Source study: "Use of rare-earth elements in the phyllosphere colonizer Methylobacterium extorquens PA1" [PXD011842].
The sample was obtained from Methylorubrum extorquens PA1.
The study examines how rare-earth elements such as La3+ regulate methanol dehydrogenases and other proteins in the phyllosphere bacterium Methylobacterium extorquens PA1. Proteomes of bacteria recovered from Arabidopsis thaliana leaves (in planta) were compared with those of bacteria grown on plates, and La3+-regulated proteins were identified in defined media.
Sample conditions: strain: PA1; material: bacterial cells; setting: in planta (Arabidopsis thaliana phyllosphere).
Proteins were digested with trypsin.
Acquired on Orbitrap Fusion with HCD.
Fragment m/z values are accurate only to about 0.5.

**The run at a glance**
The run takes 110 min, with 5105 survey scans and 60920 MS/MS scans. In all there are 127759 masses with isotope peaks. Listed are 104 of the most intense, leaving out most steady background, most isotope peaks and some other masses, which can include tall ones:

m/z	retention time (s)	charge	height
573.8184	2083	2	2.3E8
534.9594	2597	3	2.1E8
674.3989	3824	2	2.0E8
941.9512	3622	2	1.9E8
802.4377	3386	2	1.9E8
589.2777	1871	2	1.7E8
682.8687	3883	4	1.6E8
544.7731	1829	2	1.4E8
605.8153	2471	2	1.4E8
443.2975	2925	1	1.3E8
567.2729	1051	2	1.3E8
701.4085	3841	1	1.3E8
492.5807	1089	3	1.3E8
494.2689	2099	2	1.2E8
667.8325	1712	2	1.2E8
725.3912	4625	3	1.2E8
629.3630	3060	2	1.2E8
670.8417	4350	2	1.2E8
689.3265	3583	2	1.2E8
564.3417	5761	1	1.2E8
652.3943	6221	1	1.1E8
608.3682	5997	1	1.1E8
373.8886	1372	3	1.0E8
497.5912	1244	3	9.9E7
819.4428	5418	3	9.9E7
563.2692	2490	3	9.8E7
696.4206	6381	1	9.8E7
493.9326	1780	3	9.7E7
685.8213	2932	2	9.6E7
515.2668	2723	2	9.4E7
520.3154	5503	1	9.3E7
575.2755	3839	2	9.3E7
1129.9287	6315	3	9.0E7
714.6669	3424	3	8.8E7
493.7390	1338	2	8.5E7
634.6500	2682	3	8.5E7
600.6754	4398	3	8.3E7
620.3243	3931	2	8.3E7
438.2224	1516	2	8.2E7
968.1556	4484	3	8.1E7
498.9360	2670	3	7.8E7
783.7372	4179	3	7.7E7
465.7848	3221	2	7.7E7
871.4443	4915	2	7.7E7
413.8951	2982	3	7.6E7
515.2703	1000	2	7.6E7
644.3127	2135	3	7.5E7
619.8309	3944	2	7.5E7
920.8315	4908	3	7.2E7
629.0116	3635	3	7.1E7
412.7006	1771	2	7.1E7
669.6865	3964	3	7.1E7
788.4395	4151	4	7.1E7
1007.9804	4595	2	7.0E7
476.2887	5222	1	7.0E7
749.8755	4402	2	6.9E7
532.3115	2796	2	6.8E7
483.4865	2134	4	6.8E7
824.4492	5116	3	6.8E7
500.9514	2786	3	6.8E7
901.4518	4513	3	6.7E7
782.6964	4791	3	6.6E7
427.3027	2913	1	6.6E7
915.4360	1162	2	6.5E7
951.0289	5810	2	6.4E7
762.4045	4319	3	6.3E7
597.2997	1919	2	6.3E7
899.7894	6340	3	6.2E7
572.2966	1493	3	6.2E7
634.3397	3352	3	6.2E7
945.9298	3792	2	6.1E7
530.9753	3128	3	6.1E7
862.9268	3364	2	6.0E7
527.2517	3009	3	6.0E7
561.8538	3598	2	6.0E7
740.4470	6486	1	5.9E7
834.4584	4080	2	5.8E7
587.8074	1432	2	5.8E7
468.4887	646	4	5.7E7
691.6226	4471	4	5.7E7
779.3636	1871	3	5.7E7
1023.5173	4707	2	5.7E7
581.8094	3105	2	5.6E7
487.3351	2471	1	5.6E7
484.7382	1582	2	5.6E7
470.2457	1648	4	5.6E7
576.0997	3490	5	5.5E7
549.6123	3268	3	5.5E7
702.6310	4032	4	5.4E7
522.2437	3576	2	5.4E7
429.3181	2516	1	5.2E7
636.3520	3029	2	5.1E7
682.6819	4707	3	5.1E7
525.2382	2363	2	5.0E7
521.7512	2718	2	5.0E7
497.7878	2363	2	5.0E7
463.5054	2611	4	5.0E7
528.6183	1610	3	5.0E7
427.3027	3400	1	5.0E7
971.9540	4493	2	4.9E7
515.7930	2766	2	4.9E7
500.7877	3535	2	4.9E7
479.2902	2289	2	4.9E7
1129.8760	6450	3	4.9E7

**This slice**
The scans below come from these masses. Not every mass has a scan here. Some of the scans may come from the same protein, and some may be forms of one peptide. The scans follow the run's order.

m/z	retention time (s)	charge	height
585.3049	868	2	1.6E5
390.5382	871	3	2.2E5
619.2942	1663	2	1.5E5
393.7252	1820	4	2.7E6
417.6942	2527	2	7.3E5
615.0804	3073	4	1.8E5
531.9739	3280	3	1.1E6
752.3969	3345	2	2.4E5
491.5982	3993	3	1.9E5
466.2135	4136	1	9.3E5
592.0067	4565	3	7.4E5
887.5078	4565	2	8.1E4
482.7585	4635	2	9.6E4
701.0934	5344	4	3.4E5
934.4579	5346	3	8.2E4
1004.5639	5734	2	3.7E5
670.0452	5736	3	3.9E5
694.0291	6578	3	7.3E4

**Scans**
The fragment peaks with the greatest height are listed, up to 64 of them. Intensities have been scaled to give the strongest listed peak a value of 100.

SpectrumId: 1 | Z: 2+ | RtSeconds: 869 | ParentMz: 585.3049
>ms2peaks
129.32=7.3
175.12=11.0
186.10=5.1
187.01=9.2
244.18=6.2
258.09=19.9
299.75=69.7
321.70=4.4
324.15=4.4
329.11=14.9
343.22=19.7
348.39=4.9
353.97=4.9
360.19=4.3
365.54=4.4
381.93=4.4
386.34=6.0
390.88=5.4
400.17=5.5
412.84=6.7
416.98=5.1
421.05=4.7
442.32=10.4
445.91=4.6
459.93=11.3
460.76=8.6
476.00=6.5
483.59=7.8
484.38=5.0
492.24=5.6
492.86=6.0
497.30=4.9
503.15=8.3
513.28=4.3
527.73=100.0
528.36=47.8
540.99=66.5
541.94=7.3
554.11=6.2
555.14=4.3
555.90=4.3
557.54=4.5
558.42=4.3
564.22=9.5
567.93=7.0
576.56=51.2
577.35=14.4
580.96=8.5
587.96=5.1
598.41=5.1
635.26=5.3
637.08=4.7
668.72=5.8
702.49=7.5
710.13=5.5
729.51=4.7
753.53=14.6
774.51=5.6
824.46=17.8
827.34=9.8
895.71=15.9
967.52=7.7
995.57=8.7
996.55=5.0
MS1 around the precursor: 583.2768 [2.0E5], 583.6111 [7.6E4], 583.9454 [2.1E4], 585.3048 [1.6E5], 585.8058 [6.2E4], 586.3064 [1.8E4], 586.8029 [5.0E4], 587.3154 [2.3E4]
Putative peptide: DAAAAGDRVPAR
ID confidence: 0.99
Interpreted peaks: 175.12 is y1, 187.01 is b2, 258.09 is b3, 329.11 is b4, 343.22 is y3, 400.17 is b5, 442.32 is y4, 492.24 is y10^2, 527.73 is y11^2, 576.56 is precursor-H2O^2, 598.41 is y5, 824.46 is y8-NH3, 827.34 is b9, 967.52 is a11, 995.57 is b11, 996.55 is b11 isotope

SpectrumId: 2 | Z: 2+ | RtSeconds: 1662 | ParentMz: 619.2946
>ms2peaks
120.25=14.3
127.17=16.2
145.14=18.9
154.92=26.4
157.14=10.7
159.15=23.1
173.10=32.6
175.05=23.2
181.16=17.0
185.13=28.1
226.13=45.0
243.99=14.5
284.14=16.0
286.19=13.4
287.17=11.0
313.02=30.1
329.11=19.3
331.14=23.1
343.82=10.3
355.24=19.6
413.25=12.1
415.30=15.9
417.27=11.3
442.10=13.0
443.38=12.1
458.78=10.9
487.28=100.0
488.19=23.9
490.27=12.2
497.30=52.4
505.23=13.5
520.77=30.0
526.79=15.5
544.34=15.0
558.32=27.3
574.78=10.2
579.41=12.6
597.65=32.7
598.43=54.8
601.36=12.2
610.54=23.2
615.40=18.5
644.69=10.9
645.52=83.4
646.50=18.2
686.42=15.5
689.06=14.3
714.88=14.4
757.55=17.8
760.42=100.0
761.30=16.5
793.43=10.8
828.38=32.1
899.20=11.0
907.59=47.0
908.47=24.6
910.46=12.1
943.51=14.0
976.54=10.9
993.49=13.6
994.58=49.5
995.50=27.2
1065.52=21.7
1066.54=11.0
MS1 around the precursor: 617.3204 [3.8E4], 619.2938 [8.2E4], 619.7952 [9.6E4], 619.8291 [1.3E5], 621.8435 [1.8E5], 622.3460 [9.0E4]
Putative peptide: ATASFDSAPGASR
ID confidence: 0.99
Interpreted peaks: 120.25 is Imm-F, 145.14 is a2, 157.14 is y1-H2O, 173.10 is b2, 175.05 is y1, 226.13 is b3-H2O, 331.14 is b4, 487.28 is y5, 488.19 is y5 isotope, 558.32 is y6, 610.54 is precursor-H2O^2, 645.52 is y7, 646.50 is y7 isotope, 760.42 is y8, 761.30 is y8 isotope, 907.59 is y9, 908.47 is y9 isotope, 976.54 is b11, 994.58 is y10, 995.50 is y10 isotope, 1065.52 is y11, 1066.54 is y11 isotope

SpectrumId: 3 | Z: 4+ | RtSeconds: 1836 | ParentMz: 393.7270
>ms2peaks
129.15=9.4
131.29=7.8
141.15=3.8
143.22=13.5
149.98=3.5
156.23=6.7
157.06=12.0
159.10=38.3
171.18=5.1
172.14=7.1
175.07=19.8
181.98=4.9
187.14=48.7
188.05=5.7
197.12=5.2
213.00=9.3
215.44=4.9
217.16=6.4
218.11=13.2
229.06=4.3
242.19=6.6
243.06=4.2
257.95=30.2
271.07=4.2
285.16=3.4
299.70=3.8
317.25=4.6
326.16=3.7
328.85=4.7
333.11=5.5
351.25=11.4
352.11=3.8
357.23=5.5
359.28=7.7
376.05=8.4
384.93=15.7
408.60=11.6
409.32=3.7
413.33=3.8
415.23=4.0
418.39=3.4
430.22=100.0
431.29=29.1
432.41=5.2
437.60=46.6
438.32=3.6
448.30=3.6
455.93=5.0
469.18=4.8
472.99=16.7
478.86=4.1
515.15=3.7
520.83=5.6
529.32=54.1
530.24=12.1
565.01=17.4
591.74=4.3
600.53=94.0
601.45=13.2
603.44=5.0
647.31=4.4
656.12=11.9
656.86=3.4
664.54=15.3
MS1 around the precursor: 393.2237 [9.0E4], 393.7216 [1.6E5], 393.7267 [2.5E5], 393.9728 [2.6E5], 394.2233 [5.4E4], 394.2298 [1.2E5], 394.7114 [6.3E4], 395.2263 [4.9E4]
Putative peptide: unassigned

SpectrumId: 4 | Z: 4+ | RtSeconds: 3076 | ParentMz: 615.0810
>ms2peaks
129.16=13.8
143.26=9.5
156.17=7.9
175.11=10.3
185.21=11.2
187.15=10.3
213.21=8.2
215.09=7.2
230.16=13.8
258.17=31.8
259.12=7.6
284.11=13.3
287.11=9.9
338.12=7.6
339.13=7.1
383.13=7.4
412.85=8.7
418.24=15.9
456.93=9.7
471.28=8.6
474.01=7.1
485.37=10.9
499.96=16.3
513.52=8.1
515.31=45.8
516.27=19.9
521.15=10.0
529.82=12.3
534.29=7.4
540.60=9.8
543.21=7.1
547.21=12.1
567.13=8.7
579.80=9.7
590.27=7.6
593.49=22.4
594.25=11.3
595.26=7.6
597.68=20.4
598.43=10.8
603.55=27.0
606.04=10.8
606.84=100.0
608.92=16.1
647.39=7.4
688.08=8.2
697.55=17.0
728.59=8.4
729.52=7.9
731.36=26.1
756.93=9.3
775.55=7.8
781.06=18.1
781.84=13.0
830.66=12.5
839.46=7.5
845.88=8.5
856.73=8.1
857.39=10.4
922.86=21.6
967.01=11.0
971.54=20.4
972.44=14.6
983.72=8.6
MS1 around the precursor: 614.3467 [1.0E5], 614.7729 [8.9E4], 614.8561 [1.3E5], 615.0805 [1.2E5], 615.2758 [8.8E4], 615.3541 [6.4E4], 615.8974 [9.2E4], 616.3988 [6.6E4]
Putative peptide: GLSDHHPIVVHLSPAPEGVPSVGR
ID confidence: 0.90
Interpreted peaks: 175.11 is y1, 215.09 is y2-NH3, 230.16 is a3, 258.17 is b3, 418.24 is y4, 515.31 is y5, 516.27 is y5 isotope, 647.39 is b6, 688.08 is b13-H2O^2, 781.06 is b15^2, 839.46 is b8-H2O, 857.39 is b8 or y17^2, 922.86 is b18^2

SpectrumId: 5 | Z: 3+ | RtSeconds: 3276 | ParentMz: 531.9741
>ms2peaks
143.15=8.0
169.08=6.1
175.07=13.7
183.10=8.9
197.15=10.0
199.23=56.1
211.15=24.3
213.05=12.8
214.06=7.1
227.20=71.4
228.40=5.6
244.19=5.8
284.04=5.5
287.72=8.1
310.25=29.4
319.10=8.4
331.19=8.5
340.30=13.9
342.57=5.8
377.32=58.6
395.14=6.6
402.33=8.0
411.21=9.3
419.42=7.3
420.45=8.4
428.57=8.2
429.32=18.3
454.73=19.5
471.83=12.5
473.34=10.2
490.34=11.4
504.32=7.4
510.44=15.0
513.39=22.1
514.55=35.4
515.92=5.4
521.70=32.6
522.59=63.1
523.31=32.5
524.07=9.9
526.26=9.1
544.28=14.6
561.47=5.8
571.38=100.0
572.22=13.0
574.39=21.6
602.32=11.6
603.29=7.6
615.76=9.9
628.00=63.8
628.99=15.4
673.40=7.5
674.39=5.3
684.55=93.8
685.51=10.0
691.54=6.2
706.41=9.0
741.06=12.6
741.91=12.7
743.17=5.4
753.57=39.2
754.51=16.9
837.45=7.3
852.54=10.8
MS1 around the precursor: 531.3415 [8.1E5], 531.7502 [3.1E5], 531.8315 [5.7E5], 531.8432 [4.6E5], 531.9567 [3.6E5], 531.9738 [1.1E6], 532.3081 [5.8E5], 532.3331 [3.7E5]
Putative peptide: LLLLVNAPADGGERR
ID confidence: 0.99
Interpreted peaks: 175.07 is y1, 199.23 is a2, 227.20 is b2, 287.72 is y5^2, 331.19 is y2, 340.30 is b3, 429.32 is y8^2, 521.70 is y10^2, 526.26 is precursor-H2O^3, 571.38 is y11^2, 574.39 is y5, 628.00 is y12^2, 684.55 is y13^2, 741.06 is y14^2

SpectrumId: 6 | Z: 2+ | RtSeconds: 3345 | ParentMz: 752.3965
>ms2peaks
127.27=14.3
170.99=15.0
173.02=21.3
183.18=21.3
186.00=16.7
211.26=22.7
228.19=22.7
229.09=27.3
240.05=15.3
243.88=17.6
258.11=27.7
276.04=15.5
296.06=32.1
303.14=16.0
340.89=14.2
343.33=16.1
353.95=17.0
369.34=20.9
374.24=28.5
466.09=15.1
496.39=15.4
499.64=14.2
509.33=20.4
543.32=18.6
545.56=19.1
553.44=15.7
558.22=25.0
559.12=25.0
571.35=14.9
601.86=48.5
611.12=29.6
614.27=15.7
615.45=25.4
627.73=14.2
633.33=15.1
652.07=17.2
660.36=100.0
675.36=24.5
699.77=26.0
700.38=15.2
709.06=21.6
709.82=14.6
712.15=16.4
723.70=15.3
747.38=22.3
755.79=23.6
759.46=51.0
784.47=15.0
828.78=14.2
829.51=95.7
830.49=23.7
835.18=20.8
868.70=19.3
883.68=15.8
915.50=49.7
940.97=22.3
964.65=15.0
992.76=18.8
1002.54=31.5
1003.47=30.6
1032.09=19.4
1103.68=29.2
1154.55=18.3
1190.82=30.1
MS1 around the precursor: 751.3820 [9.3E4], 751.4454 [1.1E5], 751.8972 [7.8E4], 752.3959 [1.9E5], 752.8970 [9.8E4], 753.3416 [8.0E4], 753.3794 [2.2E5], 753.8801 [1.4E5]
Putative peptide: ITVSTSGVVPQMER
ID confidence: 0.90
Interpreted peaks: 571.35 is b6-H2O, 660.36 is y5, 759.46 is y6, 915.50 is y8, 1002.54 is y9, 1103.68 is y10, 1190.82 is y11

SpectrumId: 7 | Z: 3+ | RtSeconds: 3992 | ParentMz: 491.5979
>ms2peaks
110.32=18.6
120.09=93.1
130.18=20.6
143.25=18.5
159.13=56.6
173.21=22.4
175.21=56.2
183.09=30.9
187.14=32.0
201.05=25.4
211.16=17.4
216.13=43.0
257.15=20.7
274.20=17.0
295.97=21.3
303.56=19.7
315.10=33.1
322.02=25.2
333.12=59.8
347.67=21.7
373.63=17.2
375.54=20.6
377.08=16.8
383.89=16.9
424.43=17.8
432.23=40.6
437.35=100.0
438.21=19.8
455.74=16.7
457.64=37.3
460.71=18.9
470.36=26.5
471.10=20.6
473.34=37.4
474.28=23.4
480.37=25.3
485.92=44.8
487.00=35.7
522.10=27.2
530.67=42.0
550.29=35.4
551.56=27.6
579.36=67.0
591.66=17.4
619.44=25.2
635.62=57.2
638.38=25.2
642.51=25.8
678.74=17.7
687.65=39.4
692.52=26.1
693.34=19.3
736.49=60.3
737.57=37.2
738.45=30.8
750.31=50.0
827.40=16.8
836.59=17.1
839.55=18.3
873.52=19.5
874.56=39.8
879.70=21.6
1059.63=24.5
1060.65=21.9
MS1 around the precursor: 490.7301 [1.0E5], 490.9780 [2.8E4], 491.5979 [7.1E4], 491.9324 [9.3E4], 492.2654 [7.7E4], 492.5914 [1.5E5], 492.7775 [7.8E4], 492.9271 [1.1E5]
Putative peptide: VSQVWHWIYVR
ID confidence: 0.99
Interpreted peaks: 159.13 is Imm-W, 175.21 is y1, 187.14 is b2, 274.20 is y2, 315.10 is b3, 437.35 is y3, 438.21 is y3 isotope, 485.92 is precursor-H2O^3, 530.67 is y7^2, 550.29 is y4, 687.65 is y10^2, 736.49 is y5, 737.57 is y5 isotope, 873.52 is y6, 1059.63 is y7

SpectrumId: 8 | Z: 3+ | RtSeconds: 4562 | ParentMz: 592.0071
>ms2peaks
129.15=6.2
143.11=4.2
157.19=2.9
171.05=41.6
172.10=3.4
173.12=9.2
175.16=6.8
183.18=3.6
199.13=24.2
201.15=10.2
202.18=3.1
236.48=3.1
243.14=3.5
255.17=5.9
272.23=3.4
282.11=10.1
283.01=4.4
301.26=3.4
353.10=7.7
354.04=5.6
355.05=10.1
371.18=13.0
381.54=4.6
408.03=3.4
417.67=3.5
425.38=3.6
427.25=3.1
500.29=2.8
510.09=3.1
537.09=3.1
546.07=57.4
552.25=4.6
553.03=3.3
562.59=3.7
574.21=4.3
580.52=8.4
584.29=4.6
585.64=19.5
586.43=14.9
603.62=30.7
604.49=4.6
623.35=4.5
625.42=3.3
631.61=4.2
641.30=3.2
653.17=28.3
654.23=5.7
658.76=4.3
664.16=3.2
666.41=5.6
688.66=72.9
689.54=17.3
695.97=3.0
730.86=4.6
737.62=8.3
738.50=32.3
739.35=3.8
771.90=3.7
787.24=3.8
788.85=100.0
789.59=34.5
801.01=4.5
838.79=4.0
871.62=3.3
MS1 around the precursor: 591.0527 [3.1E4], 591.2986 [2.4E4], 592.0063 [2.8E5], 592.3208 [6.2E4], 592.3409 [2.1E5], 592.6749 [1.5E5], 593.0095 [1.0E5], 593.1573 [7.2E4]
Putative peptide: VVTVAVDAMTFIRPVR
ID confidence: 0.99
Interpreted peaks: 171.05 is a2, 175.16 is y1, 199.13 is b2, 272.23 is a3, 282.11 is b3-H2O, 371.18 is y3, 546.07 is y9^2, 603.62 is y10^2, 653.17 is y11^2, 666.41 is b7-H2O, 688.66 is y12^2, 788.85 is y14^2

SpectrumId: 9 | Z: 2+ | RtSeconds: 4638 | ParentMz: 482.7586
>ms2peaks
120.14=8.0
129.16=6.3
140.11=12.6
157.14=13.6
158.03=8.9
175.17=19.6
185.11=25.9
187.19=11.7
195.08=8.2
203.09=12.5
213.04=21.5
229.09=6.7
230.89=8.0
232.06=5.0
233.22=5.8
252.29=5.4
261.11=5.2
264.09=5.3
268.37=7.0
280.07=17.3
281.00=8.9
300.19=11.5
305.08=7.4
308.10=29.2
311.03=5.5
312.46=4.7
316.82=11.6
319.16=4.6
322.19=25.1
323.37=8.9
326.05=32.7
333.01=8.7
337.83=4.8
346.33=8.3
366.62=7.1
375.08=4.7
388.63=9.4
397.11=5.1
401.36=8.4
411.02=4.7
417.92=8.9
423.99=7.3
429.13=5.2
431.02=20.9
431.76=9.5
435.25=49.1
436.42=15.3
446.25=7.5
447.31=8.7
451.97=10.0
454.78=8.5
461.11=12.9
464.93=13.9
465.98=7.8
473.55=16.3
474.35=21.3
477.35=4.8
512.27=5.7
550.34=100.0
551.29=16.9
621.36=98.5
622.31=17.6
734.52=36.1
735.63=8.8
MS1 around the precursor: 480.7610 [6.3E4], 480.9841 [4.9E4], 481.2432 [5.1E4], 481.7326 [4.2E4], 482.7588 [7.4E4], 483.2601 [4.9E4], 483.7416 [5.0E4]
Putative peptide: ETLADLFR
ID confidence: 0.99
Interpreted peaks: 120.14 is Imm-F, 157.14 is y1-H2O, 175.17 is y1, 203.09 is a2, 213.04 is b2-H2O, 322.19 is y2, 326.05 is b3-H2O, 435.25 is y3, 436.42 is y3 isotope, 512.27 is b5-H2O, 550.34 is y4, 551.29 is y4 isotope, 621.36 is y5, 622.31 is y5 isotope, 734.52 is y6, 735.63 is y6 isotope

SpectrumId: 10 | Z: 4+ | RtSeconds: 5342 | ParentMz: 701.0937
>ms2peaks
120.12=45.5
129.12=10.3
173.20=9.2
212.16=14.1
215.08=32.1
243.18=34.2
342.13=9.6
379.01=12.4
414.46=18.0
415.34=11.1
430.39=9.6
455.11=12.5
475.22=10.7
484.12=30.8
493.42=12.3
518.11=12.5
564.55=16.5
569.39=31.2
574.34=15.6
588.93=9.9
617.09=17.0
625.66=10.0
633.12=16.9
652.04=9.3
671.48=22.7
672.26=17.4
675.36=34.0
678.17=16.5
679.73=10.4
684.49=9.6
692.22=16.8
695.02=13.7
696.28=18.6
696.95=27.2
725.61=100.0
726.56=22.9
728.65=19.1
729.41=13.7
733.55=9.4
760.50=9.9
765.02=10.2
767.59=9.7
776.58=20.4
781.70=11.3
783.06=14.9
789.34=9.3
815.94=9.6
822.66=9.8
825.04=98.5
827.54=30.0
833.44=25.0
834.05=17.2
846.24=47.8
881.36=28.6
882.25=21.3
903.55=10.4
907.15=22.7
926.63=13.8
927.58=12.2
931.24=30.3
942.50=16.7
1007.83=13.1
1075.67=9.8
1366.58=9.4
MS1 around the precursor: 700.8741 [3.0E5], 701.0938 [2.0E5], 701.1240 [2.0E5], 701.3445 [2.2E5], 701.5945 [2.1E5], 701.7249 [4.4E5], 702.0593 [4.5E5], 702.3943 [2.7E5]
Putative peptide: TAFPEGWEAFTDPGFIAHVGPVYHR
ID confidence: 0.99
Interpreted peaks: 120.12 is Imm-F, 173.20 is b2, 414.46 is y7^2, 475.22 is y3, 484.12 is y13^3, 574.34 is y4, 671.48 is y5, 696.95 is precursor-H2O^4, 725.61 is y13^2 or b13^2, 728.65 is y6, 783.06 is y14^2, 789.34 is b7, 827.54 is y7, 833.44 is y15^2, 907.15 is y16^2, 942.50 is y17^2

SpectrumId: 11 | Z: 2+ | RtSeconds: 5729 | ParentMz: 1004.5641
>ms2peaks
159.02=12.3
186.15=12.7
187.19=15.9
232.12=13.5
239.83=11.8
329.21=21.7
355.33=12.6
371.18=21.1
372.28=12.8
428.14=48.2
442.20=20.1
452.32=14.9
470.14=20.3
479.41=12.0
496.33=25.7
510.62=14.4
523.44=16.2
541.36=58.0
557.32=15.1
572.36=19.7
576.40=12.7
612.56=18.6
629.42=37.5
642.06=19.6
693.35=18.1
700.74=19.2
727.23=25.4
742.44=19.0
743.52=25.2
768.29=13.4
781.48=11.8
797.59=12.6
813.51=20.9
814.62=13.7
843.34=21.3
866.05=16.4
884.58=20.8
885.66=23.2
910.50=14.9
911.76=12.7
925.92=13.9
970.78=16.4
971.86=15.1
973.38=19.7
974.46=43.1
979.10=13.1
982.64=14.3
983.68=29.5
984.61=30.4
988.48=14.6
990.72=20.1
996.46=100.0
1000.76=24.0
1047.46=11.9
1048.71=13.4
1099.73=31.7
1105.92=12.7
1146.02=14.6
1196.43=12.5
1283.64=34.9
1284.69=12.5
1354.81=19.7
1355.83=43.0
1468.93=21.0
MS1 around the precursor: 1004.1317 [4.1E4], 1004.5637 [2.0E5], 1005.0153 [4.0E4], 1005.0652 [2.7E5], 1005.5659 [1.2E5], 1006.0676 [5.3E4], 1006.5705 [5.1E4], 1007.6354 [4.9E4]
Putative peptide: IAADAVIANADVAALGGGLLGR
ID confidence: 0.99
Interpreted peaks: 232.12 is y2, 371.18 is b4, 442.20 is b5, 541.36 is b6, 572.36 is y6, 629.42 is y7, 742.44 is y8, 813.51 is y9, 814.62 is y9 isotope, 884.58 is y10, 910.50 is b10, 983.68 is y11, 996.46 is precursor-NH3^2, 1283.64 is y14, 1284.69 is y14 isotope, 1354.81 is y15

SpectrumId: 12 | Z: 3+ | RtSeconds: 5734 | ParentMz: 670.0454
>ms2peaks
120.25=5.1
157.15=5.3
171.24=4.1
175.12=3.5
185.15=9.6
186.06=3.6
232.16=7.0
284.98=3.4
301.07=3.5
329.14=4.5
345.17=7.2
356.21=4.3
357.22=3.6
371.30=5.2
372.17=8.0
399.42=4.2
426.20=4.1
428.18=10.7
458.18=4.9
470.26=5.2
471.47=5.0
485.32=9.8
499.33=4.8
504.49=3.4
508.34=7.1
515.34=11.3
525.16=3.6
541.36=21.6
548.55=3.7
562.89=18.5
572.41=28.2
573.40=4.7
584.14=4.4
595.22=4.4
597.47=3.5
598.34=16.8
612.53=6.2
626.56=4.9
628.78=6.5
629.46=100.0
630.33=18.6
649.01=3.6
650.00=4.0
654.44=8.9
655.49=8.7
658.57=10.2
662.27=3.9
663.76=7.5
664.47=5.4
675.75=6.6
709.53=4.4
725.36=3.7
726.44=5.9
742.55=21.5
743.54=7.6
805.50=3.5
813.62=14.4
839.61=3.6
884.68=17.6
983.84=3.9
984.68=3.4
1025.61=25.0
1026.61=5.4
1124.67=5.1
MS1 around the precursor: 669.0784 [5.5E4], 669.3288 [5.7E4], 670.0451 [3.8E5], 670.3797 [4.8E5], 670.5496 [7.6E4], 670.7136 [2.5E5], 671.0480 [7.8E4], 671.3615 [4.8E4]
The same neutral mass as scan 11, at another charge and at about the same time. The peaks in common include that scan's b4, b6, y2, y6, y7, y8, y9 and y10.
Putative peptide: IAADAVIANADVAALGGGLLGR
ID confidence: 0.99
Interpreted peaks: 175.12 is y1, 185.15 is b2, 232.16 is y2, 371.30 is b4, 515.34 is y5, 541.36 is b6, 562.89 is b12^2, 572.41 is y6, 573.40 is y6 isotope, 598.34 is b13^2, 629.46 is y7, 630.33 is y7 isotope, 654.44 is b7, 742.55 is y8, 743.54 is y8 isotope, 813.62 is y9, 839.61 is b9, 884.68 is y10, 1025.61 is b11, 1026.61 is b11 isotope, 1124.67 is b12

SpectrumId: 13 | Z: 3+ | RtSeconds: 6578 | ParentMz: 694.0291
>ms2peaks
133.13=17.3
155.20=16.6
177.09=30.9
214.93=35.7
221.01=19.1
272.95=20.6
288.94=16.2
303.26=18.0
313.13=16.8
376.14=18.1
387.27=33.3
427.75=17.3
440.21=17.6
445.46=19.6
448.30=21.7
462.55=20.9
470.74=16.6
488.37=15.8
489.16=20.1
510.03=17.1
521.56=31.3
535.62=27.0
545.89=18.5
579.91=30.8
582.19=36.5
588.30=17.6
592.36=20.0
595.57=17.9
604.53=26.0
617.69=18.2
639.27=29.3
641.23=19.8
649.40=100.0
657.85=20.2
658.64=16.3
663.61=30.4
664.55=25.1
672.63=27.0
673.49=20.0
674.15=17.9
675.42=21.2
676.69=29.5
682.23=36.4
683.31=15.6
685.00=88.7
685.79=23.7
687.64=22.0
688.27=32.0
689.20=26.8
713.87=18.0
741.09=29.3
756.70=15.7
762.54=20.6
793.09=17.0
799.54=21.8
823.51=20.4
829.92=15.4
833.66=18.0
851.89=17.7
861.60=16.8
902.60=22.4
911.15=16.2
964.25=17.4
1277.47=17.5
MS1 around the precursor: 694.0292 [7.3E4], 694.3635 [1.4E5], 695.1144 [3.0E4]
Putative peptide: LDLFADIETSAAAIGAFAGAR
ID confidence: 0.99
Interpreted peaks: 303.26 is y3, 488.37 is y11^2, 489.16 is b4, 521.56 is y5, 579.91 is b11-H2O^2, 582.19 is y13^2, 592.36 is y6, 649.40 is y7, 675.42 is b6, 688.27 is precursor-H2O^3, 762.54 is y8, 833.66 is y9

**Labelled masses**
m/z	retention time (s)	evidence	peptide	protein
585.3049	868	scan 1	DAAAAGDRVPAR	crtI
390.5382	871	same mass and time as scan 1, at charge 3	DAAAAGDRVPAR	crtI
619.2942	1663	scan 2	ATASFDSAPGASR	rlmN
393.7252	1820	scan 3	unknown	-
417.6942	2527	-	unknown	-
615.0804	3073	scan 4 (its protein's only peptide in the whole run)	GLSDHHPIVVHLSPAPEGVPSVGR	Endonuclease/exonuclease/phosphatase family protein (A0AAX3WE32) (rests on one peptide)
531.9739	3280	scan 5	LLLLVNAPADGGERR	crtI
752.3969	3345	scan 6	ITVSTSGVVPQMER	rlmN
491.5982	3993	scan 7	VSQVWHWIYVR	rlmN
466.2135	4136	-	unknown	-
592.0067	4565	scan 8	VVTVAVDAMTFIRPVR	Acyl-CoA thioesterase (A0AAX3W8S2)
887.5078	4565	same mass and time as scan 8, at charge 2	VVTVAVDAMTFIRPVR	Acyl-CoA thioesterase (A0AAX3W8S2)
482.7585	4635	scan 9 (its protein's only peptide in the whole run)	ETLADLFR	Amino acid adenylation domain-containing protein (A0AAX3WCI5) (rests on one peptide)
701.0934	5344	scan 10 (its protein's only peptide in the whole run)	TAFPEGWEAFTDPGFIAHVGPVYHR	Thioesterase (A0A1S1NV99) (rests on one peptide)
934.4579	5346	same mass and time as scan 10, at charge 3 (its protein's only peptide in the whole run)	TAFPEGWEAFTDPGFIAHVGPVYHR	Thioesterase (A0A1S1NV99) (rests on one peptide)
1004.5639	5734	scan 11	IAADAVIANADVAALGGGLLGR	crtI
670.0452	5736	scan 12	IAADAVIANADVAALGGGLLGR	crtI
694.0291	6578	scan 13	LDLFADIETSAAAIGAFAGAR	crtI

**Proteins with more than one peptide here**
- Scans 1, 5, 11, 12 and 13: 4 peptides of Phytoene desaturase (crtI, A0AAX3W932, Methylorubrum extorquens). These scans cover residues 99-119, 272-305 and 376-390 of its 499 residues.
- Scans 2, 6 and 7: 3 peptides of Dual-specificity RNA methyltransferase RlmN (rlmN, A9W383, Methylorubrum extorquens). These scans cover residues 2-14, 64-74 and 247-260 of its 425 residues.